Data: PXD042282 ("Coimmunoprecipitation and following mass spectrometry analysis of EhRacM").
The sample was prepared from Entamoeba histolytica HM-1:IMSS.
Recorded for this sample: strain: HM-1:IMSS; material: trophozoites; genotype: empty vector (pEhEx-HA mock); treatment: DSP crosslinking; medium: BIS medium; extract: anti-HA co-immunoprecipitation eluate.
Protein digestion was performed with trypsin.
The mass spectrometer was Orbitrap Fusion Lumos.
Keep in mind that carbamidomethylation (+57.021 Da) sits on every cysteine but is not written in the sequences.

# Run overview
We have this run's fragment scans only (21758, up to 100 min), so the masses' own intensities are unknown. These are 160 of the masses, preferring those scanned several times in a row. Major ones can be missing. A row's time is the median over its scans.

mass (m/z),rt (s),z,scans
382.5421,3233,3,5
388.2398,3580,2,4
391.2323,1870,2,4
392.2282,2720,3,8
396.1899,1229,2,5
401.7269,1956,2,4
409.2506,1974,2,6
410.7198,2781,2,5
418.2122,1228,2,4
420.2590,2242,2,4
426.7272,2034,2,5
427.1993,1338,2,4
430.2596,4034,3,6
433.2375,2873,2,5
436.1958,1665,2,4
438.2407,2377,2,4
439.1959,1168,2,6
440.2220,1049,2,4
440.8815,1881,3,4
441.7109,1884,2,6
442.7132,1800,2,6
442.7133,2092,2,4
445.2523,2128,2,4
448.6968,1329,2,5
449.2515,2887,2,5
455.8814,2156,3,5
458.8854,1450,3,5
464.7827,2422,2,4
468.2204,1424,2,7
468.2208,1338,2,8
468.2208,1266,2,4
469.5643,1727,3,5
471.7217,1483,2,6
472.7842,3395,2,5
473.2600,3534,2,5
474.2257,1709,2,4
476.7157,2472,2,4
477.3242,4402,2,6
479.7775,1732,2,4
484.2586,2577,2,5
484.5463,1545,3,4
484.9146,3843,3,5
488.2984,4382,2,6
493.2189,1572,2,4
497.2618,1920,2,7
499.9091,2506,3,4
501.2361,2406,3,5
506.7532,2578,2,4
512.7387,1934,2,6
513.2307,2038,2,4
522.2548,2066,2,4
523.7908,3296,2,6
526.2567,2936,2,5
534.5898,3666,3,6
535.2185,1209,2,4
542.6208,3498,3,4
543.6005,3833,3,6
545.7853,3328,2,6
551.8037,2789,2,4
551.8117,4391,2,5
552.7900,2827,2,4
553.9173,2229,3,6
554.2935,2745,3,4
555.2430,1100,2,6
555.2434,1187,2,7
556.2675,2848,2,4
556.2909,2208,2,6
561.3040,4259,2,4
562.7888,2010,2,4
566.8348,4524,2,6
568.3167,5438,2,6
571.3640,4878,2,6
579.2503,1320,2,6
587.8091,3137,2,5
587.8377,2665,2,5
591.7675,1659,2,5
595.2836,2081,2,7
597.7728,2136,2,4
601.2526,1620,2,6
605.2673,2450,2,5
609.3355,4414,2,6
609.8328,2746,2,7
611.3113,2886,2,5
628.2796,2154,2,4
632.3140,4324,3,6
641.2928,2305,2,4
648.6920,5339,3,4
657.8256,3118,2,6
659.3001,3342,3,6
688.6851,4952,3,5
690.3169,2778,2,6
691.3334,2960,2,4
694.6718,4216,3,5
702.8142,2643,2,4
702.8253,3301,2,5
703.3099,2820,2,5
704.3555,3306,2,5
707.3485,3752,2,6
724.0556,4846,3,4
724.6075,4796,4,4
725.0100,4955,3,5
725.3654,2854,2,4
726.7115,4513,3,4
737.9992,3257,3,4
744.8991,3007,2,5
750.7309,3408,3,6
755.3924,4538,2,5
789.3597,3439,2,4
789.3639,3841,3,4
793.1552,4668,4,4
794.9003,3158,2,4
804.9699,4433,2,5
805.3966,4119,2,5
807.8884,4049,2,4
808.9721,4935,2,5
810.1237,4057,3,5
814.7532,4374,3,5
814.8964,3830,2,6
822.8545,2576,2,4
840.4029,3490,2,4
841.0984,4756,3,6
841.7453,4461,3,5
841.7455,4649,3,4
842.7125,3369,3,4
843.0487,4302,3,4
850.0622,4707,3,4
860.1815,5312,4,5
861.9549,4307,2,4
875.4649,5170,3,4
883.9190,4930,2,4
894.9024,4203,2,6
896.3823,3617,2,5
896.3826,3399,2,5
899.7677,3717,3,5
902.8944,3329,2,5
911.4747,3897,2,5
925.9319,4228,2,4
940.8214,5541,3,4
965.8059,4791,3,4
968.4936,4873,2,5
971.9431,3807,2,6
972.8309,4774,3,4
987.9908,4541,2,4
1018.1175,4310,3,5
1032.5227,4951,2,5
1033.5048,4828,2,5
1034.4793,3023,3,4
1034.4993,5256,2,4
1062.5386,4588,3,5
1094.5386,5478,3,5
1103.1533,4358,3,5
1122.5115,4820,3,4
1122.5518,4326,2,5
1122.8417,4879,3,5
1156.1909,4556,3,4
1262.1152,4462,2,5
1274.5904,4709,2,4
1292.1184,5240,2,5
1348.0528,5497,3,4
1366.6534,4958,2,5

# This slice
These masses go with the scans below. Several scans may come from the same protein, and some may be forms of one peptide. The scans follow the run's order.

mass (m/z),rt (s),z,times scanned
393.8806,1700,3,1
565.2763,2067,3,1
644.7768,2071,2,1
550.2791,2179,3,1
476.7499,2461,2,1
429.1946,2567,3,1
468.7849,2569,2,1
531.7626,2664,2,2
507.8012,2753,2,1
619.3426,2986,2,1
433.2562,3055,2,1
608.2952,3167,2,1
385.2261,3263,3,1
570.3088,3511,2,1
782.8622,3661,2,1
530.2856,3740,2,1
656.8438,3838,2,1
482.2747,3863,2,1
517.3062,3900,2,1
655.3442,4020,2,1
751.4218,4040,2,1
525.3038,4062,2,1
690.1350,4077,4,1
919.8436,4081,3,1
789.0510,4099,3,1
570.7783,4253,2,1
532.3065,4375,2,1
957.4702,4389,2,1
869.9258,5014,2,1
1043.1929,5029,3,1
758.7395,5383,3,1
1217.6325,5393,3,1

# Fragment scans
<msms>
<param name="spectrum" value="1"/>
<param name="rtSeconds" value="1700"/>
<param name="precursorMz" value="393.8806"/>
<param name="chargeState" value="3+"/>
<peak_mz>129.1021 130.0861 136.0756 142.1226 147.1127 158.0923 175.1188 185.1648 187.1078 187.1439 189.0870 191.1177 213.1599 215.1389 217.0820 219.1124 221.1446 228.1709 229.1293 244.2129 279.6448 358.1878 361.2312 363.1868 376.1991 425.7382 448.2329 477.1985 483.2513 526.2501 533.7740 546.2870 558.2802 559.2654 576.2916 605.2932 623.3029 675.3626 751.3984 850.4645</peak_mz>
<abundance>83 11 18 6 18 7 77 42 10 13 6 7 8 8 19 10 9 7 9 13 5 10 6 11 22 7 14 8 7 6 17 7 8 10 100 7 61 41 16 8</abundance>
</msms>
Marked peaks:
  147.11 y1 +K
  363.19 y3 +SE
  526.25 y4 +Y
  623.30 y5 +P
  751.40 y6 +K
  376.20 y6^2
  850.46 y7 +V
  425.74 y7^2
  483.25 y8^2 +D
  533.77 y9^2 +T
  215.14 b2 +IT
  129.10 y1-H2O
  130.09 y1-NH3
  605.29 y5-H2O
  187.14 a2
  477.20 int PYSE
  136.08 immonium Y
Possible peptides: {"ITDVKPYSEK": "99%"}
From: Ral GTPase-activating protein subunit alpha/beta N-terminal domain-containing protein (EHI_140360, C4M484)

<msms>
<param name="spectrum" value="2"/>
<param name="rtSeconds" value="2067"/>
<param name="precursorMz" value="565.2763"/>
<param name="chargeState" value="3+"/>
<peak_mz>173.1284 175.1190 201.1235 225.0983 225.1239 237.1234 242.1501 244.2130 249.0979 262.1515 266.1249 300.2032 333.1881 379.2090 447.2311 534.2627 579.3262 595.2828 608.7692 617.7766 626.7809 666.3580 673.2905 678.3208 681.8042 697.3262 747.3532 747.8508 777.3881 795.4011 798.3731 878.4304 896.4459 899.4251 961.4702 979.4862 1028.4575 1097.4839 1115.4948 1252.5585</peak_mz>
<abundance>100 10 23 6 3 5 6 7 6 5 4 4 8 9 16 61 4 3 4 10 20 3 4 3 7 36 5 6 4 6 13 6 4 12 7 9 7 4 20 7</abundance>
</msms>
Marked peaks:
  175.12 y1 +R
  262.15 y2 +S
  333.19 y3 +A
  447.23 y4 +N
  534.26 y5 +S
  697.33 y6 +Y
  798.37 y7 +T
  899.43 y8 +T
  1028.46 y9 +E
  1115.49 y10 +S
  1252.56 y11 +H
  626.78 y11^2
  747.35 y13^2 +IQ
  201.12 b2 +SI
  579.33 b5 +IQH
  666.36 b6 +S
  795.40 b7 +E
  896.45 b8 +T
  1097.48 y10-H2O
  617.78 y11-H2O^2
  681.80 y12-H2O^2
  777.39 b7-H2O
  878.43 b8-H2O
  979.49 b9-H2O
  173.13 a2
  225.10 int HS
  242.15 int IQ
  266.12 int QH
  379.21 int IQH
  747.85 y13^2 isotope
Possible peptides: {"SIIQHSETTYSNASR": "99%"}
From: Ral GTPase-activating protein subunit alpha/beta N-terminal domain-containing protein (EHI_140360, C4M484)

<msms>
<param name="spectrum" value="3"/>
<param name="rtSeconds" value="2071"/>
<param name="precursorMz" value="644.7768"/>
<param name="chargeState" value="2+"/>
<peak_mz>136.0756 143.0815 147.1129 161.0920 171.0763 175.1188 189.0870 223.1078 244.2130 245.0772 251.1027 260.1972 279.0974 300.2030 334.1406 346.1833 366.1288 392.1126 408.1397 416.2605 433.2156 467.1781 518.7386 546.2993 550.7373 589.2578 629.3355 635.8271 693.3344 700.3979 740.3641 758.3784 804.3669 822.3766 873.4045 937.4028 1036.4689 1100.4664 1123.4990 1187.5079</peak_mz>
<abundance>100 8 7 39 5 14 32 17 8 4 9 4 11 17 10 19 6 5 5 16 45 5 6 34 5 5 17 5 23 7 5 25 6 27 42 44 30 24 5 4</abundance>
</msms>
Marked peaks:
  175.12 y1 +R
  346.18 y3 +GN
  433.22 y4 +S
  546.30 y5 +L
  693.33 y6 +M(+15.99)
  822.38 y7 +E
  937.40 y8 +D
  1100.47 y9 +Y
  550.74 y9^2
  1187.51 y10 +S
  189.09 b2 +TS
  467.18 b4 +YD
  629.34 y6-CH4SO
  758.38 y7-CH4SO
  804.37 y7-H2O
  873.40 y8-CH4SO
  1036.47 y9-CH4SO
  518.74 y9-CH4SO^2
  1123.50 y10-CH4SO
  171.08 b2-H2O
  334.14 b3-H2O
  161.09 a2
  223.11 int SY-CO
  245.08 int DE
  251.10 int SY
  279.10 int YD
  366.13 int SYD
  392.11 int DEM(+15.99)
  408.14 int YDE
  136.08 immonium Y
Possible peptides: {"TSYDEM(+15.99)LSGNR": "99%"}
From: FG-GAP repeat-containing protein (EHI_007970, C4LYD4)

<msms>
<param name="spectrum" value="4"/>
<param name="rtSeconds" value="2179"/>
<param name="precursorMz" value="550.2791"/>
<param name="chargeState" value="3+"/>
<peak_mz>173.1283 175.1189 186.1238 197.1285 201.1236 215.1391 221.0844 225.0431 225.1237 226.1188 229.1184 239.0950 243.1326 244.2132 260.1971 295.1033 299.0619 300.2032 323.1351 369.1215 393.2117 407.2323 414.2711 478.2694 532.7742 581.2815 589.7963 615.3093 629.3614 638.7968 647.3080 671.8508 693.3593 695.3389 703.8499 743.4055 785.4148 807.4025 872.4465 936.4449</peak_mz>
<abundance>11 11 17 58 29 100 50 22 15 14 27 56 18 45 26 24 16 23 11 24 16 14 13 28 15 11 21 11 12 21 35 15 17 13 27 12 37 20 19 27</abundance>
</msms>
Marked peaks:
  260.20 y2 +IK
  407.23 y3 +M(+15.99)
  478.27 y4 +A
  693.36 y6 +SQ
  807.40 y7 +N
  936.44 y8 +E
  532.77 y9^2 +K
  589.80 y10^2 +N
  647.31 y11^2 +D
  703.85 y12^2 +L
  243.13 b2 +EL
  414.27 y4-CH4SO
  629.36 y6-CH4SO
  743.41 y7-CH4SO
  872.45 y8-CH4SO
  581.28 y10-NH3^2
  615.31 y11-CH4SO^2
  638.80 y11-NH3^2
  671.85 y12-CH4SO^2
  695.34 y12-NH3^2
  225.12 b2-H2O
  215.14 a2
  201.12 int LD-CO
  229.12 int LD
Possible peptides: {"ELLDNKENSQAM(+15.99)IK": "99%"}
From: Ral GTPase-activating protein subunit alpha/beta N-terminal domain-containing protein (EHI_140360, C4M484)

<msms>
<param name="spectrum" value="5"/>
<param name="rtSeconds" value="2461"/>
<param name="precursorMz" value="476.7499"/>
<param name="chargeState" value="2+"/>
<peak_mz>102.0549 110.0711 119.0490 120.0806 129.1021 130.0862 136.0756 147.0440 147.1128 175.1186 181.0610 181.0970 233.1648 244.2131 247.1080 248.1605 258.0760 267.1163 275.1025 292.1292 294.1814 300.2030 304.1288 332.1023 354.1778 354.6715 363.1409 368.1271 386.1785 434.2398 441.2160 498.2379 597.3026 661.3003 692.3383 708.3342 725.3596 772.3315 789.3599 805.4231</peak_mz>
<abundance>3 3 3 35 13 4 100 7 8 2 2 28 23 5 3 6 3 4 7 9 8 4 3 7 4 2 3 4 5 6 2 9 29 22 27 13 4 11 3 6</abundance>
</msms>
Marked peaks:
  147.11 y1 +K
  248.16 y2 +T
  692.34 y6
  805.42 y7 +I
  129.10 y1-H2O
  130.09 y1-NH3
  789.36 b7-NH3
  233.16 a2
  332.10 int GNC
  120.08 immonium F
Possible peptides: {"FIGNCITK": "99%"}
From: Ral GTPase-activating protein subunit alpha/beta N-terminal domain-containing protein (EHI_140360, C4M484)

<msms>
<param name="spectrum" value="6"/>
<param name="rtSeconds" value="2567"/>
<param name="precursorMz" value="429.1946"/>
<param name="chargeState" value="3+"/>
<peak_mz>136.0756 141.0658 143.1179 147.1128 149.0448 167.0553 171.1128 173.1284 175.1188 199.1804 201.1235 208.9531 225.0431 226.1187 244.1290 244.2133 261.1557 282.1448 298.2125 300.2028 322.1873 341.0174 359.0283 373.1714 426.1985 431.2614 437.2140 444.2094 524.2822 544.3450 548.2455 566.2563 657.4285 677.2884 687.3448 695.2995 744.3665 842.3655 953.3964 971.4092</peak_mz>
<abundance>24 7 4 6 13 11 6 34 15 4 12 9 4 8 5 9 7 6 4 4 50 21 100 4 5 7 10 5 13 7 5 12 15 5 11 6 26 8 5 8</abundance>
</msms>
Marked peaks:
  175.12 y1 +R
  322.19 y2 +F
  437.21 y3 +D
  566.26 y4 +E
  695.30 y5 +E
  842.37 y6 +F
  971.41 y7 +E
  444.21 b4
  548.25 y4-H2O
  677.29 y5-H2O
  953.40 y7-H2O
  426.20 b4-H2O
  373.17 int DKE
Possible peptides: {"ADKEFEEDFR": "99%"}
From: FG-GAP repeat-containing protein (EHI_007970, C4LYD4)

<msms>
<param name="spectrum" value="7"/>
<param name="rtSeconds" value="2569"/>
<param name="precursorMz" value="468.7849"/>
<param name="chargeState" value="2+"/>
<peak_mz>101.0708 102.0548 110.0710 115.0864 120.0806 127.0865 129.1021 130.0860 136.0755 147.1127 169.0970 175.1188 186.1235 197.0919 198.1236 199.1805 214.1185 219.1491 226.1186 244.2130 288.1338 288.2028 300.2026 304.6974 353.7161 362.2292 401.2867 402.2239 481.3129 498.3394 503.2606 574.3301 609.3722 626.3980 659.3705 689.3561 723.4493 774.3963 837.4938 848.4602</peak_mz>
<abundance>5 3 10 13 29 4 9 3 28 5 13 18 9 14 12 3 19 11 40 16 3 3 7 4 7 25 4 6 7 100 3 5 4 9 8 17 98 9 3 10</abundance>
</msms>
Marked peaks:
  175.12 y1 +R
  288.20 y2 +L
  401.29 y3 +L
  498.34 y4 +P
  626.40 y5 +Q
  723.45 y6 +P
  362.23 y6^2
  837.49 y7 +N
  214.12 b2 +VN
  481.31 y4-NH3
  609.37 y5-NH3
  353.72 y6-NH3^2
  197.09 b2-NH3
  186.12 a2
  198.12 int PQ-CO
  226.12 int PQ
  101.07 immonium Q
Possible peptides: {"VNPQPLLR": "99%"}
From: Ral GTPase-activating protein subunit alpha/beta N-terminal domain-containing protein (EHI_140360, C4M484)

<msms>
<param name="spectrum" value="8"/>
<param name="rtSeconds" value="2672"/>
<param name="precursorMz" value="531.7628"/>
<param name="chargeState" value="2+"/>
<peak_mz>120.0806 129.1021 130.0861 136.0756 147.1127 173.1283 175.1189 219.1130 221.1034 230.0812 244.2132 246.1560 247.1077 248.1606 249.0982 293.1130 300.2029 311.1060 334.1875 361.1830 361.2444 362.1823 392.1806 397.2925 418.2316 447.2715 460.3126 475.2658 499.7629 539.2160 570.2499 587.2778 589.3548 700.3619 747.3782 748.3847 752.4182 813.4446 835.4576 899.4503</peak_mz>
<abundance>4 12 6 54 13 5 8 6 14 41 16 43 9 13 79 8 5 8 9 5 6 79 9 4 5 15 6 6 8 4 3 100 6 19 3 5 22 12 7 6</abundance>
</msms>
Marked peaks:
  147.11 y1 +K
  248.16 y2 +T
  361.24 y3 +I
  460.31 y4 +V
  589.35 y5 +E
  752.42 y6 +Y
  899.45 y7 +M(+15.99)
  311.11 b2 +YM(+15.99)
  129.10 y1-H2O
  130.09 y1-NH3
  835.46 y7-CH4SO
  247.11 b2-CH4SO
  539.22 b4-CH4SO
  499.76 precursor-CH4SO^2
  392.18 int YEV
  136.08 immonium Y
Possible peptides: {"YM(+15.99)YEVITK": "99%"}
From: Ral GTPase-activating protein subunit alpha/beta N-terminal domain-containing protein (EHI_140360, C4M484)

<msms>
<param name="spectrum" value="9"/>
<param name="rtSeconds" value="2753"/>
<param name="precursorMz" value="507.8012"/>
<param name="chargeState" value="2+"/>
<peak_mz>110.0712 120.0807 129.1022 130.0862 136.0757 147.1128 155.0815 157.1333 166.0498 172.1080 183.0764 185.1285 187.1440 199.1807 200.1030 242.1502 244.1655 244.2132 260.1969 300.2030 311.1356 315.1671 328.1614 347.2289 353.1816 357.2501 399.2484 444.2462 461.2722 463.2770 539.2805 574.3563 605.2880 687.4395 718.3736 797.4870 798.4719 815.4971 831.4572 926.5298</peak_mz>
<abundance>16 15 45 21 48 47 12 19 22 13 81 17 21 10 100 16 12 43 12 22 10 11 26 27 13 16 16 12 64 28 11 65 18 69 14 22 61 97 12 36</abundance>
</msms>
Marked peaks:
  147.11 y1 +K
  260.20 y2 +L
  347.23 y3 +S
  461.27 y4 +N
  574.36 y5 +I
  687.44 y6 +L
  815.50 y7 +Q
  200.10 b2 +AQ
  328.16 b3 +Q
  129.10 y1-H2O
  130.09 y1-NH3
  444.25 y4-NH3
  797.49 y7-H2O
  798.47 y7-NH3
  399.25 y7-H2O^2
  926.53 y8-NH3
  463.28 y8-H2O^2
  183.08 b2-NH3
  311.14 b3-NH3
  172.11 a2
  242.15 int QL
  315.17 int INS
Possible peptides: {"AQQLINSLK": "99%"}
From: Ral GTPase-activating protein subunit alpha/beta N-terminal domain-containing protein (EHI_140360, C4M484)

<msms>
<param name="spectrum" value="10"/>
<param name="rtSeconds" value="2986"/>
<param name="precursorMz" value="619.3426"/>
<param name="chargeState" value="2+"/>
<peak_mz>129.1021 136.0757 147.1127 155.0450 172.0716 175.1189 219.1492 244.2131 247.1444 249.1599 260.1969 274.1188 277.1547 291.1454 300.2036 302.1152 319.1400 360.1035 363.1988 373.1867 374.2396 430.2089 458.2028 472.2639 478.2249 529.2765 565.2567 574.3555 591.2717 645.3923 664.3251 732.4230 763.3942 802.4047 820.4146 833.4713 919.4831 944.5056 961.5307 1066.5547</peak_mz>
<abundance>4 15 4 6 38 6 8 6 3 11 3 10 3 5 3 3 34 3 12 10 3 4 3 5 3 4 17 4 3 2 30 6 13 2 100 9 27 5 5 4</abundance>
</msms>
Marked peaks:
  147.11 y1 +K
  260.20 y2 +L
  374.24 y3 +N
  574.36 y5 +SL
  645.39 y6 +A
  732.42 y7 +S
  833.47 y8 +T
  961.53 y9 +Q
  277.15 b2 +LY
  664.33 b6
  129.10 y1-H2O
  944.51 y9-NH3
  472.26 y9-H2O^2
  249.16 a2
  136.08 immonium Y
Possible peptides: {"LYQTSASLNLK": "99%"}
From: Ral GTPase-activating protein subunit alpha/beta N-terminal domain-containing protein (EHI_140360, C4M484)
Looks chimeric with: GNFVGVVSDSTR, 2+, precursor 619.31. Ions: b2 172.07, y1 175.12, b3 319.14, y3 363.20, y4 478.22, y5 565.26, y7 763.39, y8 820.41, y9 919.48, y10 1066.55

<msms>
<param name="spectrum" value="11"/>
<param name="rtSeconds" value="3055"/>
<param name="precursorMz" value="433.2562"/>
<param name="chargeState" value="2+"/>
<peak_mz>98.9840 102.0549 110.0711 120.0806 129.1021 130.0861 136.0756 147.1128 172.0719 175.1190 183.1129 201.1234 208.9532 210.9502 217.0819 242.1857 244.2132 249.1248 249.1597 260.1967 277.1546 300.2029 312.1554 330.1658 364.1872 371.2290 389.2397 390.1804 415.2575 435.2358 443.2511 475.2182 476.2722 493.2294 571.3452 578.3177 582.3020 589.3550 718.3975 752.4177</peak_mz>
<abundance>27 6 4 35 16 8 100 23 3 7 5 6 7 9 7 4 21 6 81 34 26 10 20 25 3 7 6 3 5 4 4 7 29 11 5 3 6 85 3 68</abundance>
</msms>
Marked peaks:
  147.11 y1 +K
  260.20 y2 +I
  389.24 y3 +E
  476.27 y4 +S
  589.36 y5 +L
  752.42 y6 +Y
  277.15 b2 +IY
  129.10 y1-H2O
  130.09 y1-NH3
  242.19 y2-H2O
  371.23 y3-H2O
  571.35 y5-H2O
  249.16 a2
  183.11 int LS-H2O
  201.12 int LS
  217.08 int SE
  312.16 int LSE-H2O
  330.17 int LSE
  364.19 int YLS
  443.25 int LSEI
  493.23 int YLSE
  102.05 immonium E
  136.08 immonium Y
Possible peptides: {"IYLSEIK": "99%"}
From: Ral GTPase-activating protein subunit alpha/beta N-terminal domain-containing protein (EHI_140360, C4M484)

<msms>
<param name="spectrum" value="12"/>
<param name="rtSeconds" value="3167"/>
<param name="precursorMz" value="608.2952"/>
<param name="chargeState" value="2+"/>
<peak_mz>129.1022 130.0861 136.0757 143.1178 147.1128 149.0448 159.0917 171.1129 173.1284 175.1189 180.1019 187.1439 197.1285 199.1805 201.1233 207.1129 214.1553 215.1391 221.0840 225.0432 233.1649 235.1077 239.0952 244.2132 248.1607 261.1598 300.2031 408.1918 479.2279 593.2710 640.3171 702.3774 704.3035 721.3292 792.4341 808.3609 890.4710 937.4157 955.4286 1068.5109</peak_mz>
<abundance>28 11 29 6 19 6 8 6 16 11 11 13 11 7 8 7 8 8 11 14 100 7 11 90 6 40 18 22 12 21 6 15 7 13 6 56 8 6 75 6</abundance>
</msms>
Marked peaks:
  147.11 y1 +K
  248.16 y2 +T
  408.19 y3 +C
  479.23 y4 +A
  593.27 y5 +N
  721.33 y6 +Q
  808.36 y7 +S
  955.43 y8 +F
  1068.51 y9 +L
  261.16 b2 +FL
  129.10 y1-H2O
  130.09 y1-NH3
  704.30 y6-NH3
  937.42 y8-H2O
  233.16 a2
  207.11 int FS-CO
  235.11 int FS
Possible peptides: {"FLFSQNACTK": "99%"}
From: FG-GAP repeat-containing protein (EHI_007970, C4LYD4)

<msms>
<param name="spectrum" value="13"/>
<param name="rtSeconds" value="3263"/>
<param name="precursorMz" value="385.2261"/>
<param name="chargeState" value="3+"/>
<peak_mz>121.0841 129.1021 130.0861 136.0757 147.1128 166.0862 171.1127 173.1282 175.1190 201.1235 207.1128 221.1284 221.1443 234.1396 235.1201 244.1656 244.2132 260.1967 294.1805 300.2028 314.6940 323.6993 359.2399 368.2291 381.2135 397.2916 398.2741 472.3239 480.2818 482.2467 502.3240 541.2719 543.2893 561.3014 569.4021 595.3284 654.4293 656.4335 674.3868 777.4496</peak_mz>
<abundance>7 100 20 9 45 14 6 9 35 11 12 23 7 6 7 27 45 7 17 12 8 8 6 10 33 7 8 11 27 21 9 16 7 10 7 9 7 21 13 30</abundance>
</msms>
Marked peaks:
  147.11 y1 +K
  294.18 y2 +F
  381.21 y3 +S
  480.28 y4 +V
  777.45 y7 +PSI
  561.30 b5
  674.39 b6 +I
  129.10 y1-H2O
  130.09 y1-NH3
  543.29 b5-H2O
  221.13 a2
Possible peptides: {"TFKPSIVSFK": "99%"}
From: FG-GAP repeat-containing protein (EHI_007970, C4LYD4)

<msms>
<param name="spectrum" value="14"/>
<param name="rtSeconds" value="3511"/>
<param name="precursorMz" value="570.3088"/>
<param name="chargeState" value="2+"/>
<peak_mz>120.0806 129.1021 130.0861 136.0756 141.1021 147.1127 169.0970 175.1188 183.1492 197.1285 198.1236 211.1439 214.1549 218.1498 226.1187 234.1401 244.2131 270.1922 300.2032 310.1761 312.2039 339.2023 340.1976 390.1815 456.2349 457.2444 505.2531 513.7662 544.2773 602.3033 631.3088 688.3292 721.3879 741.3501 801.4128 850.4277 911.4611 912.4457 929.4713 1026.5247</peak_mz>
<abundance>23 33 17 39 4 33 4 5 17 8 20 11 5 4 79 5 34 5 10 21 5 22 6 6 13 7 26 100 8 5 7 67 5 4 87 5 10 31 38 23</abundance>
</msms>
Marked peaks:
  147.11 y1 +K
  310.18 y2 +Y
  457.24 y3 +F
  544.28 y4 +S
  631.31 y5 +S
  688.33 y6 +G
  801.41 y7 +I
  929.47 y8 +Q
  1026.52 y9 +P
  513.77 y9^2
  211.14 b2 +IP
  339.20 b3 +Q
  129.10 y1-H2O
  130.09 y1-NH3
  911.46 y8-H2O
  912.45 y8-NH3
  456.23 y8-H2O^2
  505.25 y9-NH3^2
  183.15 a2
  198.12 int PQ-CO
  226.12 int PQ
  120.08 immonium F
  136.08 immonium Y
Possible peptides: {"IPQIGSSFYK": "99%"}
From: Ral GTPase-activating protein subunit alpha/beta N-terminal domain-containing protein (EHI_140360, C4M484)

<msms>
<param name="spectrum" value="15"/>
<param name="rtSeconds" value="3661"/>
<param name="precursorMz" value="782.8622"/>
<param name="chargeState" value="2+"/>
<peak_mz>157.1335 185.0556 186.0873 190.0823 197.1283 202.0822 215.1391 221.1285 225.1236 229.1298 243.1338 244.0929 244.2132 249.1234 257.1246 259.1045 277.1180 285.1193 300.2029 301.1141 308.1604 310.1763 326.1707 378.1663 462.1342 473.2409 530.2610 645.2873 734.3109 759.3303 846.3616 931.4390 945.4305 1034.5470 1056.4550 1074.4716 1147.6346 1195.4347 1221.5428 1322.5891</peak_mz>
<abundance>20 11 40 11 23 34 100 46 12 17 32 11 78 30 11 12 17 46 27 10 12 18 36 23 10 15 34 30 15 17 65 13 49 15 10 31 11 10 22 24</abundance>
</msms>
Marked peaks:
  310.18 y2 +YK
  473.24 y3 +Y
  530.26 y4 +G
  645.29 y5 +N(+0.98)
  759.33 y6 +N
  846.36 y7 +S
  945.43 y8 +V
  1074.47 y9 +E
  1221.54 y10 +F
  1322.59 y11 +T
  243.13 b2 +EI
  1056.46 y9-H2O
  225.12 b2-H2O
  326.17 b3-H2O
  215.14 a2
  202.08 int SN
  221.13 int TF-CO
  249.12 int TF
  277.12 int FE
  378.17 int TFE
Possible peptides: {"EITFEVSNN(+0.98)GYYK": "98%"}
From: Ral GTPase-activating protein subunit alpha/beta N-terminal domain-containing protein (EHI_140360, C4M484)

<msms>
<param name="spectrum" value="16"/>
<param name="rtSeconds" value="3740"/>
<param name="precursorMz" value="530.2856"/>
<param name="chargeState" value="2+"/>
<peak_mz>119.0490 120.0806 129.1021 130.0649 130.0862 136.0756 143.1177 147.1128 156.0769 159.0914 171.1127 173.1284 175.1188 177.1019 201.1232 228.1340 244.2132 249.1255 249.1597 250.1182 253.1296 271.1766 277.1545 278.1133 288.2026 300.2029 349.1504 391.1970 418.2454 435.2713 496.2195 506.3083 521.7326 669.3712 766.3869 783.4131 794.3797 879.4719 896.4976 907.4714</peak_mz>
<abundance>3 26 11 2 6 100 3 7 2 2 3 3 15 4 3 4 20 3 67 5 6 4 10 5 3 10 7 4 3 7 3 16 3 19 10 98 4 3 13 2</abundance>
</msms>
Marked peaks:
  175.12 y1 +R
  288.20 y2 +I
  435.27 y3 +F
  506.31 y4 +A
  669.37 y5 +Y
  783.41 y6 +N
  896.50 y7 +I
  277.15 b2 +YI
  391.20 b3 +N
  271.18 y2-NH3
  418.25 y3-NH3
  766.39 y6-NH3
  879.47 y7-NH3
  249.16 a2
  228.13 int IN
  250.12 int NY-CO
  278.11 int NY
  349.15 int NYA
  496.22 int NYAF
  120.08 immonium F
  136.08 immonium Y
Possible peptides: {"YINYAFIR": "99%"}
From: Ral GTPase-activating protein subunit alpha/beta N-terminal domain-containing protein (EHI_140360, C4M484)

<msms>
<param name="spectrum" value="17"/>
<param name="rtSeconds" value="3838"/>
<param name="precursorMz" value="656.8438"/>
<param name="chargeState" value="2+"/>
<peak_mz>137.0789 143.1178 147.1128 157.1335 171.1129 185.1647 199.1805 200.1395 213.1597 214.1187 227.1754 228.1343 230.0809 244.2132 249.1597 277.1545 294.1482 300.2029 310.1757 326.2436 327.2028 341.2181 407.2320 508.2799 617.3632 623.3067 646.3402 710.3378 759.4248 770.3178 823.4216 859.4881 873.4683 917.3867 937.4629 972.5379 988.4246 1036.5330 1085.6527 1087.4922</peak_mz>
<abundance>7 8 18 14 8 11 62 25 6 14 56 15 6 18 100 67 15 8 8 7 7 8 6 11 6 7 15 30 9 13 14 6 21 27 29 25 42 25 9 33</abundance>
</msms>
Marked peaks:
  147.11 y1 +K
  294.15 y2 +M(+15.99)
  407.23 y3 +L
  508.28 y4 +T
  623.31 y5 +D
  710.34 y6 +S
  823.42 y7 +L
  937.46 y8 +N
  1036.53 y9 +V
  277.15 b2 +YL
  646.34 y6-CH4SO
  759.42 y7-CH4SO
  873.47 y8-CH4SO
  972.54 y9-CH4SO
  249.16 a2
  327.20 int LVN
Possible peptides: {"YLVNLSDTLM(+15.99)K": "99%"}
From: Ral GTPase-activating protein subunit alpha/beta N-terminal domain-containing protein (EHI_140360, C4M484)

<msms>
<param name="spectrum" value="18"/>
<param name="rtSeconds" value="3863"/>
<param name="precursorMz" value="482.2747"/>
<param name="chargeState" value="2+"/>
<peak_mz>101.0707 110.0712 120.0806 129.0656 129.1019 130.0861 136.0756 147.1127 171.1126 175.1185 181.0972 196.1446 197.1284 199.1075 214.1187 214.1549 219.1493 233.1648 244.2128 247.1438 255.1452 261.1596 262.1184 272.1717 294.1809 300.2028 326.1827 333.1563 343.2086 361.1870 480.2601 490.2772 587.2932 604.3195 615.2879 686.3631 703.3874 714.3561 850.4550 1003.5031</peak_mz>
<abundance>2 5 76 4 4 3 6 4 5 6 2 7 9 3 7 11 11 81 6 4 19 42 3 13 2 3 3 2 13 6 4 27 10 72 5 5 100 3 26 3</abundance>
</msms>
Marked peaks:
  175.12 y1 +R
  272.17 y2 +P
  343.21 y3 +A
  490.28 y4 +F
  604.32 y5 +N
  703.39 y6 +V
  850.46 y7 +F
  261.16 b2 +LF
  255.15 y2-NH3
  326.18 y3-NH3
  587.29 y5-NH3
  686.36 y6-NH3
  233.16 a2
  214.12 int VN
  219.15 int FV-CO
  247.14 int FV
  262.12 int NF
  333.16 int NFA
  361.19 int FVN
  120.08 immonium F
Possible peptides: {"LFVNFAPR": "99%"}
From: Ral GTPase-activating protein subunit alpha/beta N-terminal domain-containing protein (EHI_140360, C4M484)

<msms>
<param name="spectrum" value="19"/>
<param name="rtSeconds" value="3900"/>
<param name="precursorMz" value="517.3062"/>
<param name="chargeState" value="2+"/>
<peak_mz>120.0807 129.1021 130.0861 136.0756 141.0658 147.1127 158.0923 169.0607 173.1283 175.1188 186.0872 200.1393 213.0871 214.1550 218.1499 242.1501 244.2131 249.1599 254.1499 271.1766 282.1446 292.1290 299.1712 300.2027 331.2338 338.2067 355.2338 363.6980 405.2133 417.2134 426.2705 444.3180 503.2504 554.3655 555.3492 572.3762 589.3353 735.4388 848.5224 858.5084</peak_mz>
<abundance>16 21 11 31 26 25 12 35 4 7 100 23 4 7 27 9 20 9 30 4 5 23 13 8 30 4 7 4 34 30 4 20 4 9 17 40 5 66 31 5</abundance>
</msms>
Marked peaks:
  147.11 y1 +K
  218.15 y2 +A
  331.23 y3 +L
  444.32 y4 +I
  572.38 y5 +Q
  735.44 y6 +Y
  848.52 y7 +L
  186.09 b2 +AN
  299.17 b3 +L
  129.10 y1-H2O
  130.09 y1-NH3
  200.14 y2-H2O
  555.35 y5-NH3
  169.06 b2-NH3
  282.14 b3-NH3
  158.09 a2
  271.18 a3
  214.16 int QI-CO
  242.15 int QI
  292.13 int YQ
  355.23 int QIL
  405.21 int LYQ
  426.27 int QILA
  136.08 immonium Y
Possible peptides: {"ANLYQILAK": "99%"}
From: Ral GTPase-activating protein subunit alpha/beta N-terminal domain-containing protein (EHI_140360, C4M484)

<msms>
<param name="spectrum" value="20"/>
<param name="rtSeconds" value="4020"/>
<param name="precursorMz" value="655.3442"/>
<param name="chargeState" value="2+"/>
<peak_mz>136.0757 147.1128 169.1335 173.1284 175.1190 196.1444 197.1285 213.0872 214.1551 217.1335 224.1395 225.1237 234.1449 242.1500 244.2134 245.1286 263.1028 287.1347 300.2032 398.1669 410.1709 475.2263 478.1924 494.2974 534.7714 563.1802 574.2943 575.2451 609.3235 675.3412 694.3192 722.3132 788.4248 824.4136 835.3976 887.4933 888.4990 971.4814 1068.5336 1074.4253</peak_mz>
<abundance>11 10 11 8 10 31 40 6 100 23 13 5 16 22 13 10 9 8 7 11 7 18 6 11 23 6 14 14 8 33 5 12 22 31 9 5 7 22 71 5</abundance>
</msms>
Marked peaks:
  147.11 y1 +K
  234.14 y2 +S
  494.30 y4 +FI
  609.32 y5 +D
  824.41 y7 +SQ
  971.48 y8 +F
  1068.53 y9 +P
  534.77 y9^2
  242.15 b2 +QI
  224.14 b2-H2O
  225.12 b2-NH3
  214.16 a2
  217.13 int PF-CO
  245.13 int PF
  263.10 int DF
  478.19 int FSQD
  575.25 int PFSQD
  722.31 int PFSQDF
Possible peptides: {"QIPFSQDFISK": "99%"}
From: Ral GTPase-activating protein subunit alpha/beta N-terminal domain-containing protein (EHI_140360, C4M484)

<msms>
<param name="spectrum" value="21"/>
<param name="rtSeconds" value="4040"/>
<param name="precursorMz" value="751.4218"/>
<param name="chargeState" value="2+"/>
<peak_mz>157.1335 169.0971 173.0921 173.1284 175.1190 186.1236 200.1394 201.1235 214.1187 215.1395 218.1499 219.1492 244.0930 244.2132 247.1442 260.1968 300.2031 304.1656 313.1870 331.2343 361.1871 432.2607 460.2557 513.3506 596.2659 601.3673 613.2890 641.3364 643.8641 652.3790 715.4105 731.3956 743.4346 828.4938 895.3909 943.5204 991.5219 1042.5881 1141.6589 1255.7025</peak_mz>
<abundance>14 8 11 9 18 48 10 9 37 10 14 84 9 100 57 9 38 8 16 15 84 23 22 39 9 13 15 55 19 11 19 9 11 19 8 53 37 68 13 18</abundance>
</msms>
Marked peaks:
  218.15 y2 +AK
  331.23 y3 +I
  601.37 y6 +GNV
  715.41 y7 +N
  828.49 y8 +L
  943.52 y9 +D
  1042.59 y10 +V
  1141.66 y11 +V
  1255.70 y12 +N
  247.14 b2 +FV
  361.19 b3 +N
  460.26 b4 +V
  200.14 y2-H2O
  201.12 y2-NH3
  219.15 a2
  432.26 a4
  186.12 int VN-CO
  214.12 int VN
  313.19 int VNV
Possible peptides: {"FVNVVDLNGNVIAK": "99%"}
From: FG-GAP repeat-containing protein (EHI_007970, C4LYD4)

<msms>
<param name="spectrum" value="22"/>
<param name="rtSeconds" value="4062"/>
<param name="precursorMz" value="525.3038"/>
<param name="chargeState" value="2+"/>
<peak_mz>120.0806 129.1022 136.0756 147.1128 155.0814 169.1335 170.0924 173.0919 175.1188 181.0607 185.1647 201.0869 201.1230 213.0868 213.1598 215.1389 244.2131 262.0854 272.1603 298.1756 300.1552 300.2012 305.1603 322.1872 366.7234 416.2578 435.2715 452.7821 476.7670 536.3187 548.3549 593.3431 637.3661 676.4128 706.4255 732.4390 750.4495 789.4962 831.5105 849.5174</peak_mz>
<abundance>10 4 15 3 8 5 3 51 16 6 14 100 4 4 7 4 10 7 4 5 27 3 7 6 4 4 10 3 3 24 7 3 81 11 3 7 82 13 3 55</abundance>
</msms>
Marked peaks:
  175.12 y1 +R
  322.19 y2 +F
  435.27 y3 +I
  536.32 y4 +T
  637.37 y5 +T
  750.45 y6 +L
  849.52 y7 +V
  201.09 b2 +AE
  300.16 b3 +V
  305.16 y2-NH3
  732.44 y6-H2O
  366.72 y6-H2O^2
  831.51 y7-H2O
  416.26 y7-H2O^2
  173.09 a2
  272.16 a3
  185.16 int VL-CO
  213.16 int VL
  215.14 int LT
  120.08 immonium F
Possible peptides: {"AEVLTTIFR": "99%"}
From: Ral GTPase-activating protein subunit alpha/beta N-terminal domain-containing protein (EHI_140360, C4M484)

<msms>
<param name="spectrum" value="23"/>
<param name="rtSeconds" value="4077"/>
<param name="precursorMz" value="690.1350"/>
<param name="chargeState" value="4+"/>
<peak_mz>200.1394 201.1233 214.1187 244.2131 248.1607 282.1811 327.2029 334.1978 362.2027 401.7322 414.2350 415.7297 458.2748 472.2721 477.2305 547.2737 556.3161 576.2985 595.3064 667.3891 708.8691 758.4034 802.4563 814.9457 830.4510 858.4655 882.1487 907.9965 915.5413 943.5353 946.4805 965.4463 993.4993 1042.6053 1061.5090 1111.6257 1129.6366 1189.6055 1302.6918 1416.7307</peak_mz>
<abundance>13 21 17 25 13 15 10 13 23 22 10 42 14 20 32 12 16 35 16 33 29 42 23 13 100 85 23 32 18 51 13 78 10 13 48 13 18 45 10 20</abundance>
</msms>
Marked peaks:
  248.16 y2 +TK
  362.20 y3 +N
  477.23 y4 +D
  576.30 y5 +V
  946.48 y8 +EQI
  1061.51 y9 +D
  1189.61 y10 +K
  595.31 y10^2
  1302.69 y11 +I
  1416.73 y12 +N
  708.87 y12^2
  758.40 y13^2 +V
  814.95 y14^2 +L
  858.47 y15^2 +S
  908.00 y16^2 +V
  882.15 y23^3
  667.39 b6
  334.20 b6^2
  830.45 b7 +Y
  415.73 b7^2
  943.54 b8 +I
  472.27 b8^2
  1042.61 b9 +V
  1129.64 b10 +S
  1111.63 b10-H2O
  556.32 b10-H2O^2
  802.46 a7
  915.54 a8
  201.12 int SL
  214.12 int VN
  327.20 int LVN
  414.24 int SLVN
Possible peptides: {"IATRPQYIVSLVNIKDEQIVDNTK": "99%"}
From: Ral GTPase-activating protein subunit alpha/beta N-terminal domain-containing protein (EHI_140360, C4M484)

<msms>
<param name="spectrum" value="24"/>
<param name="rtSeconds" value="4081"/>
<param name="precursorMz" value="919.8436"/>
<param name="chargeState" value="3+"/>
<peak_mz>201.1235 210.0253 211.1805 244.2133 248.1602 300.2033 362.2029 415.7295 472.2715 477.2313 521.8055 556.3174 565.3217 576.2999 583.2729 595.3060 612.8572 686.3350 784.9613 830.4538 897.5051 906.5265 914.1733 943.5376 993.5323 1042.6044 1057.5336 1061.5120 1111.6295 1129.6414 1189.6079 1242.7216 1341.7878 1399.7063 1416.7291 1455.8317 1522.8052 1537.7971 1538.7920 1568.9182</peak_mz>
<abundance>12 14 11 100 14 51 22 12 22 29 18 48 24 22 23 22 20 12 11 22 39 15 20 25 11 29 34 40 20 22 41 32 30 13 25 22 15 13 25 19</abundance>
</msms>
Same neutral mass as scan 23, at another charge and at about the same time. The peaks in common include that scan's y2, y3, y4, y5, y9, y10, y10^2 and y12.
Marked peaks:
  248.16 y2 +TK
  362.20 y3 +N
  477.23 y4 +D
  576.30 y5 +V
  1061.51 y9
  1189.61 y10 +K
  595.31 y10^2
  1416.73 y12 +NI
  830.45 b7
  415.73 b7^2
  943.54 b8 +I
  472.27 b8^2
  1042.60 b9 +V
  521.81 b9^2
  1129.64 b10 +S
  565.32 b10^2
  1242.72 b11 +L
  1341.79 b12 +V
  1455.83 b13 +N
  1568.92 b14 +I
  784.96 b14^2
  906.53 b16^2 +KD
  1399.71 y12-NH3
  1111.63 b10-H2O
  556.32 b10-H2O^2
  612.86 b11-H2O^2
  914.17 precursor-NH3^3
  201.12 int SL
Possible peptides: {"IATRPQYIVSLVNIKDEQIVDNTK": "99%"}
From: Ral GTPase-activating protein subunit alpha/beta N-terminal domain-containing protein (EHI_140360, C4M484)

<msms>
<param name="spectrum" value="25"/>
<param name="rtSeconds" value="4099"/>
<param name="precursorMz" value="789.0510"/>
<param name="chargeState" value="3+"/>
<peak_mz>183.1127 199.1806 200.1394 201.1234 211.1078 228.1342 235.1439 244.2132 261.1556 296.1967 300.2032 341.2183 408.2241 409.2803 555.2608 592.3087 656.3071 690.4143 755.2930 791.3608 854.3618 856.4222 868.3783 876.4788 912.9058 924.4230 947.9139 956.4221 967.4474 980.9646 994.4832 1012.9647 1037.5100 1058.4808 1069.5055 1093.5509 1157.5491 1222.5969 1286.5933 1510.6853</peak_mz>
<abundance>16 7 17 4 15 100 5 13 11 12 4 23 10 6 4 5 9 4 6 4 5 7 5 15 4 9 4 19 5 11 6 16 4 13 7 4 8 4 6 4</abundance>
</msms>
Marked peaks:
  261.16 y2 +NK
  408.22 y3 +F
  555.26 y4 +M(+15.99)
  656.31 y5 +T
  856.42 y7 +SI
  1058.48 y9 +SD
  1157.55 y10 +V
  1286.59 y11 +E
  1510.69 y13 +SH
  791.36 y14^2 +A
  912.91 y16^2 +NE
  956.42 y17^2 +S
  1012.96 y18^2 +L
  1069.51 y19^2 +I
  228.13 b2 +LN
  341.22 b3 +I
  592.31 y5-CH4SO
  994.48 y9-CH4SO
  1093.55 y10-CH4SO
  1222.60 y11-CH4SO
  924.42 y17-CH4SO^2
  947.91 y17-NH3^2
  980.96 y18-CH4SO^2
  1037.51 y19-CH4SO^2
  211.11 b2-NH3
  200.14 a2
  183.11 int LS-H2O
  201.12 int LS
Possible peptides: {"LNILSNEASHEVSDSITM(+15.99)FNK": "99%"}
From: Ral GTPase-activating protein subunit alpha/beta N-terminal domain-containing protein (EHI_140360, C4M484)

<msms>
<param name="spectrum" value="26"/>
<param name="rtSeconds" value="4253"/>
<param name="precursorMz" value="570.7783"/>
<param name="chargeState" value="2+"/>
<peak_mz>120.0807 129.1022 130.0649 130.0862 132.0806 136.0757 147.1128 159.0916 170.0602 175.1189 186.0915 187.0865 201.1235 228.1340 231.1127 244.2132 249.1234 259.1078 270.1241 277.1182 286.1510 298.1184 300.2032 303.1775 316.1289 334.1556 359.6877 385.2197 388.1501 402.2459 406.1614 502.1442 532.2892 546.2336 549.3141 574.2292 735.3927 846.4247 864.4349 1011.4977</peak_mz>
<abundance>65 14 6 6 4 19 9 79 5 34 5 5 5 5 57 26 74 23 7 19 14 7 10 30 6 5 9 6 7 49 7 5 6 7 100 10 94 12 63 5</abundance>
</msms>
Marked peaks:
  175.12 y1 +R
  303.18 y2 +Q
  402.25 y3 +V
  549.31 y4 +F
  735.39 y5 +W
  864.43 y6 +E
  1011.50 y7 +F
  277.12 b2 +EF
  406.16 b3 +E
  286.15 y2-NH3
  385.22 y3-NH3
  532.29 y4-NH3
  359.69 y5-NH3^2
  846.42 y6-H2O
  259.11 b2-H2O
  388.15 b3-H2O
  574.23 b4-H2O
  249.12 a2
  228.13 int VQ
  298.12 int EW-H2O
  316.13 int EW
  334.16 int WF
  120.08 immonium F
  159.09 immonium W
Possible peptides: {"EFEWFVQR": "99%"}
From: Ral GTPase-activating protein subunit alpha/beta N-terminal domain-containing protein (EHI_140360, C4M484)

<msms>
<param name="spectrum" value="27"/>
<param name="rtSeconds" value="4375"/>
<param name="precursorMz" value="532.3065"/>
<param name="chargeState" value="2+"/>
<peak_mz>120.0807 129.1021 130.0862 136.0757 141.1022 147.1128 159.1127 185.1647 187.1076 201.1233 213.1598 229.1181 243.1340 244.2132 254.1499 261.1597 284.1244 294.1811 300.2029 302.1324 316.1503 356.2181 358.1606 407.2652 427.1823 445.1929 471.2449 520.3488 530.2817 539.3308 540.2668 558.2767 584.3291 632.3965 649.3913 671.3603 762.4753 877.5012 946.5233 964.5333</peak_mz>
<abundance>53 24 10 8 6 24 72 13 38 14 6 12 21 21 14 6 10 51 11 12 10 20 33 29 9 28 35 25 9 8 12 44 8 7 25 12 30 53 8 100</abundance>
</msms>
Marked peaks:
  147.11 y1 +K
  294.18 y2 +F
  407.27 y3 +I
  520.35 y4 +L
  649.39 y5 +E
  762.48 y6 +L
  877.50 y7 +D
  964.53 y8 +S
  187.11 b2 +VS
  302.13 b3 +D
  129.10 y1-H2O
  130.09 y1-NH3
  946.52 y8-H2O
  284.12 b3-H2O
  159.11 a2
  201.12 int DL-CO
  229.12 int DL
  243.13 int LE
  261.16 int IF
  316.15 int SDL
  356.22 int LEL
  358.16 int DLE
  445.19 int SDLE
  471.24 int DLEL
  120.08 immonium F
Possible peptides: {"VSDLELIFK": "99%"}
From: FG-GAP repeat-containing protein (EHI_007970, C4LYD4)

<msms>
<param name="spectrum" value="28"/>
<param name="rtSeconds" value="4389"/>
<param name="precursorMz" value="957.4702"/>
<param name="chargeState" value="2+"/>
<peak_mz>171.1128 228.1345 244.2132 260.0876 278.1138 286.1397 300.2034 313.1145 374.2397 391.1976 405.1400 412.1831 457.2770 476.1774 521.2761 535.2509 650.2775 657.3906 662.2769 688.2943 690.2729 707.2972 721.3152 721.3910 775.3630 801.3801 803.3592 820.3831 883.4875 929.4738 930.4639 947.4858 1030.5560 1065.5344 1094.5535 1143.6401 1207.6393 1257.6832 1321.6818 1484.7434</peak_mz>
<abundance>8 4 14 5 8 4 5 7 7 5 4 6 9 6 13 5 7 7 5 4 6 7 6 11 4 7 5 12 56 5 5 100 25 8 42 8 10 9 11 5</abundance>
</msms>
Marked peaks:
  374.24 y3 +NLK
  521.28 y4 +M(+15.99)
  721.39 y6 +SI
  947.49 y8 +PE
  1094.55 y9 +F
  1207.64 y10 +L
  1321.68 y11 +N
  1484.74 y12 +Y
  171.11 b2 +VA
  286.14 b3 +D
  707.30 b7
  820.38 b8 +L
  457.28 y4-CH4SO
  657.39 y6-CH4SO
  883.49 y8-CH4SO
  929.47 y8-H2O
  930.46 y8-NH3
  1030.56 y9-CH4SO
  1143.64 y10-CH4SO
  1257.68 y11-CH4SO
  412.18 b5-H2O
  690.27 b7-NH3
  803.36 b8-NH3
  228.13 int NL
  260.09 int DGS
  278.11 int YN
  391.20 int YNL
  688.29 int PESIM(+15.99)N
Possible peptides: {"VADGSYNLFPESIM(+15.99)NLK": "99%"}
From: Ral GTPase-activating protein subunit alpha/beta N-terminal domain-containing protein (EHI_140360, C4M484)

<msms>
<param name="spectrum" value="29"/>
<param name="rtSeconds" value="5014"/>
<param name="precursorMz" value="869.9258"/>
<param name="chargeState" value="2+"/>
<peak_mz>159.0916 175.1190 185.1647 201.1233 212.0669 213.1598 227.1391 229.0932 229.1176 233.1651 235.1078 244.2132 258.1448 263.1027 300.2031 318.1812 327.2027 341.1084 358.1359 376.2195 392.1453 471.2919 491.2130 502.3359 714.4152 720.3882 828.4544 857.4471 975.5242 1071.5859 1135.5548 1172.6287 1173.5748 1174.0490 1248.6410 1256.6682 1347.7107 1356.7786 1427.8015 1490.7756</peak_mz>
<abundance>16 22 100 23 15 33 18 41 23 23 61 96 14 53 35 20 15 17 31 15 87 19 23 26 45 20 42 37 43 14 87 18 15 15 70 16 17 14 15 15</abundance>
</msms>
Marked peaks:
  175.12 y1 +R
  502.34 y4 +LTI
  714.42 y6 +PD
  828.45 y7 +N
  975.52 y8 +F
  1135.55 y9 +C
  1248.64 y10 +I
  1347.71 y11 +V
  263.10 b2 +DF
  392.15 b3 +E
  491.21 b4 +V
  235.11 a2
  201.12 int EV-CO
  229.12 int EV
Possible peptides: {"DFEVICFNPDLTIR": "99%"}
From: FG-GAP repeat-containing protein (EHI_007970, C4LYD4)
Looks chimeric with: VINNEFGIVEGLM(+15.99)TTIHATTATQK, 3+, precursor 868.78. Ions: b2 213.16, b3 327.20, y3 376.22, y7 720.39, y8 857.45, y10 1071.59, y11 1172.63

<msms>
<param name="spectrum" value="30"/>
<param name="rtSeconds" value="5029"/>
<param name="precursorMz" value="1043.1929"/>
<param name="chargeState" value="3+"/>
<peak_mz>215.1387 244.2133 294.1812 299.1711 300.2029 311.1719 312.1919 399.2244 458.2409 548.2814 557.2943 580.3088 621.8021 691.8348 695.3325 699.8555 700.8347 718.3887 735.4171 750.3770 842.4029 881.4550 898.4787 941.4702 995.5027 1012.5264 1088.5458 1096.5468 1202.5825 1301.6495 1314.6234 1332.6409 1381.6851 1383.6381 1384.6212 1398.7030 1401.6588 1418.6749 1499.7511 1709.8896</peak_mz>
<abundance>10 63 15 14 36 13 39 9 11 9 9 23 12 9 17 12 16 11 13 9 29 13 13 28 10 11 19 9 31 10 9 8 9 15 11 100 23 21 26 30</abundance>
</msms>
Marked peaks:
  294.18 y2 +FK
  580.31 y5 +ANT
  695.33 y6 +D
  842.40 y7 +F
  941.47 y8 +V
  1088.55 y9 +F
  1202.58 y10 +N
  1301.65 y11 +V
  1398.70 y12 +P
  699.86 y12^2
  1499.75 y13 +T
  750.38 y13^2
  1709.89 y15 +PL
  299.17 b3 +QGI
  735.42 b7
  898.48 b8 +Y
  1012.53 b9 +N
  1418.67 b13
  1381.69 y12-NH3
  718.39 b7-NH3
  881.46 b8-NH3
  995.50 b9-NH3
  1096.55 b10-NH3
  548.28 b10-H2O^2
  621.80 b11-H2O^2
  1314.62 b12-NH3
  700.83 b13-H2O^2
  215.14 int LT
  311.17 int PVN
  312.19 int PLT
  399.22 int SPLT
  458.24 int PVNF
Possible peptides: {"QGIISHVYNTM(+15.99)ASPLTPVNFVFDANTFK": "99%"}
From: Ral GTPase-activating protein subunit alpha/beta N-terminal domain-containing protein (EHI_140360, C4M484)

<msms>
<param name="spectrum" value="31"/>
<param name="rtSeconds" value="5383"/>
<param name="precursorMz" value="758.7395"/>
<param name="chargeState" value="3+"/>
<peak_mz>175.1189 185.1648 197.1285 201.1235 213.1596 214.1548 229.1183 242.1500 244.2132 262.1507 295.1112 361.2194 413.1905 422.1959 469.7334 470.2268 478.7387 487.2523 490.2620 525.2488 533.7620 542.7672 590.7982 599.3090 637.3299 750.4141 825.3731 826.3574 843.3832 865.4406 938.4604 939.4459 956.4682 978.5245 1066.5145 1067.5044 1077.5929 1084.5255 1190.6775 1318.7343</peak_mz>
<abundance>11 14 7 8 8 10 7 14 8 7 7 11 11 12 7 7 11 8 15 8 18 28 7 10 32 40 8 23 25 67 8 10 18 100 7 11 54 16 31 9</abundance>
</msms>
Marked peaks:
  175.12 y1 +R
  262.15 y2 +S
  361.22 y3 +V
  490.26 y4 +E
  637.33 y5 +F
  750.41 y6 +L
  865.44 y7 +D
  978.52 y8 +I
  1077.59 y9 +V
  1190.68 y10 +L
  1318.73 y11 +Q
  242.15 b2 +QL
  843.38 b7
  422.20 b7^2
  956.47 b8 +L
  478.74 b8^2
  1084.53 b9 +Q
  542.77 b9^2
  599.31 b10^2 +L
  825.37 b7-H2O
  826.36 b7-NH3
  413.19 b7-H2O^2
  938.46 b8-H2O
  939.45 b8-NH3
  469.73 b8-H2O^2
  470.23 b8-NH3^2
  1066.51 b9-H2O
  1067.50 b9-NH3
  533.76 b9-H2O^2
  590.80 b10-NH3^2
  214.15 a2
  185.16 int LV-CO
  201.12 int DL-CO
  213.16 int LV
  229.12 int DL
Possible peptides: {"QLKDENDLQLVIDLFEVSR": "99%"}
From: Ral GTPase-activating protein subunit alpha/beta N-terminal domain-containing protein (EHI_140360, C4M484)

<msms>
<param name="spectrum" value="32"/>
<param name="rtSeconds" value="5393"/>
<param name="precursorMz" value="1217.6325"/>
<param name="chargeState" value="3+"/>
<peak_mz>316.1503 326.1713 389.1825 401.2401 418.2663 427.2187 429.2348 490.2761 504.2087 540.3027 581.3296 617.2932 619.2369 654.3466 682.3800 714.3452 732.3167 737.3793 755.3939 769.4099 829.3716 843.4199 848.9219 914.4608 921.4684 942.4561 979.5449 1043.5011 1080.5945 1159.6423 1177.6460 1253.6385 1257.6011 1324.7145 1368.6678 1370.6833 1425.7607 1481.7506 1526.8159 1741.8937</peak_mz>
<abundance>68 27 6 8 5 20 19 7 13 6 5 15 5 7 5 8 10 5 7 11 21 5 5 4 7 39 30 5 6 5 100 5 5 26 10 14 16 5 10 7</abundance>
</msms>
Marked peaks:
  418.27 y4
  581.33 y5 +Y
  682.38 y6 +T
  769.41 y7 +S
  979.54 y9 +PL
  490.28 y9^2
  1080.59 y10 +T
  1177.65 y11 +P
  1324.71 y12 +F
  1425.76 y13 +T
  1526.82 y14 +T
  1741.89 y16 +NT
  316.15 b3 +SDL
  429.23 b4 +I
  1257.60 b11
  1370.68 b12 +I
  401.24 y4-NH3
  1159.64 y11-H2O
  654.35 y12-NH3^2
  755.39 y14-NH3^2
  326.17 int PID
  389.18 int PYQ
  427.22 int DIPT
  504.21 int DPYQ
  540.30 int PTIDI
  617.29 int PYQDI
  714.35 int PIDPYQ
Possible peptides: {"SDLIPIDPYQDIPTIDINTTTFPTPLSTYTVAK": "90%"}
From: Ral GTPase-activating protein subunit alpha/beta N-terminal domain-containing protein (EHI_140360, C4M484)

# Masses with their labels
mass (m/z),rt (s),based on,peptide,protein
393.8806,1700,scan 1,ITDVKPYSEK,Ral GTPase-activating protein subunit alpha/beta N-terminal domain-containing protein (C4M484)
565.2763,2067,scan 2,SIIQHSETTYSNASR,Ral GTPase-activating protein subunit alpha/beta N-terminal domain-containing protein (C4M484)
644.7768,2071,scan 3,TSYDEM(+15.99)LSGNR,FG-GAP repeat-containing protein (C4LYD4)
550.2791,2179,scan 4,ELLDNKENSQAM(+15.99)IK,Ral GTPase-activating protein subunit alpha/beta N-terminal domain-containing protein (C4M484)
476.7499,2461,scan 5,FIGNCITK,Ral GTPase-activating protein subunit alpha/beta N-terminal domain-containing protein (C4M484)
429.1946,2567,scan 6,ADKEFEEDFR,FG-GAP repeat-containing protein (C4LYD4)
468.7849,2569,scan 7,VNPQPLLR,Ral GTPase-activating protein subunit alpha/beta N-terminal domain-containing protein (C4M484)
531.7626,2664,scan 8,YM(+15.99)YEVITK,Ral GTPase-activating protein subunit alpha/beta N-terminal domain-containing protein (C4M484)
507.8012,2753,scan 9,AQQLINSLK,Ral GTPase-activating protein subunit alpha/beta N-terminal domain-containing protein (C4M484)
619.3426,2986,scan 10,LYQTSASLNLK,Ral GTPase-activating protein subunit alpha/beta N-terminal domain-containing protein (C4M484)
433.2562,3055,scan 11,IYLSEIK,Ral GTPase-activating protein subunit alpha/beta N-terminal domain-containing protein (C4M484)
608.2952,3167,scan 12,FLFSQNACTK,FG-GAP repeat-containing protein (C4LYD4)
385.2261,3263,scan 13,TFKPSIVSFK,FG-GAP repeat-containing protein (C4LYD4)
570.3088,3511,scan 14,IPQIGSSFYK,Ral GTPase-activating protein subunit alpha/beta N-terminal domain-containing protein (C4M484)
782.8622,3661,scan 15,EITFEVSNN(+0.98)GYYK,Ral GTPase-activating protein subunit alpha/beta N-terminal domain-containing protein (C4M484)
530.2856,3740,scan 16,YINYAFIR,Ral GTPase-activating protein subunit alpha/beta N-terminal domain-containing protein (C4M484)
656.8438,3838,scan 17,YLVNLSDTLM(+15.99)K,Ral GTPase-activating protein subunit alpha/beta N-terminal domain-containing protein (C4M484)
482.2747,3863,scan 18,LFVNFAPR,Ral GTPase-activating protein subunit alpha/beta N-terminal domain-containing protein (C4M484)
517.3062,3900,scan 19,ANLYQILAK,Ral GTPase-activating protein subunit alpha/beta N-terminal domain-containing protein (C4M484)
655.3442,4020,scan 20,QIPFSQDFISK,Ral GTPase-activating protein subunit alpha/beta N-terminal domain-containing protein (C4M484)
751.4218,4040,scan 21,FVNVVDLNGNVIAK,FG-GAP repeat-containing protein (C4LYD4)
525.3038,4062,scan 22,AEVLTTIFR,Ral GTPase-activating protein subunit alpha/beta N-terminal domain-containing protein (C4M484)
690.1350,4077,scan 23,IATRPQYIVSLVNIKDEQIVDNTK,Ral GTPase-activating protein subunit alpha/beta N-terminal domain-containing protein (C4M484)
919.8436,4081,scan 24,IATRPQYIVSLVNIKDEQIVDNTK,Ral GTPase-activating protein subunit alpha/beta N-terminal domain-containing protein (C4M484)
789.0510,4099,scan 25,LNILSNEASHEVSDSITM(+15.99)FNK,Ral GTPase-activating protein subunit alpha/beta N-terminal domain-containing protein (C4M484)
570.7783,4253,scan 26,EFEWFVQR,Ral GTPase-activating protein subunit alpha/beta N-terminal domain-containing protein (C4M484)
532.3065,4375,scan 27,VSDLELIFK,FG-GAP repeat-containing protein (C4LYD4)
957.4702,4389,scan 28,VADGSYNLFPESIM(+15.99)NLK,Ral GTPase-activating protein subunit alpha/beta N-terminal domain-containing protein (C4M484)
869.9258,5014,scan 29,DFEVICFNPDLTIR,FG-GAP repeat-containing protein (C4LYD4)
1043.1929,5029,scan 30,QGIISHVYNTM(+15.99)ASPLTPVNFVFDANTFK,Ral GTPase-activating protein subunit alpha/beta N-terminal domain-containing protein (C4M484)
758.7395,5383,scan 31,QLKDENDLQLVIDLFEVSR,Ral GTPase-activating protein subunit alpha/beta N-terminal domain-containing protein (C4M484)
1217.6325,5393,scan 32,SDLIPIDPYQDIPTIDINTTTFPTPLSTYTVAK,Ral GTPase-activating protein subunit alpha/beta N-terminal domain-containing protein (C4M484)

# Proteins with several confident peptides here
- Scans 1, 2, 4, 5, 7, 8, 9, 10, 11, 14, 15, 16, 17, 18, 19, 20, 22, 23, 24, 25, 26, 28, 30, 31 and 32: 24 peptides of Ral GTPase-activating protein subunit alpha/beta N-terminal domain-containing protein (EHI_140360, C4M484). These scans cover residues 30-52, 280-287, 291-298, 363-370, 423-447, 485-510, 538-558, 562-572, 624-644, 740-752, 762-780, 784-816, 832-842, 850-881, 888-904, 1009-1023 and 1025-1052 of its 1092 residues.
- Scans 3, 6, 12, 13, 21, 27 and 29: 7 peptides of FG-GAP repeat-containing protein (EHI_007970, C4LYD4). These scans cover residues 25-33, 122-135, 175-195, 422-431, 507-516 and 535-548 of its 623 residues.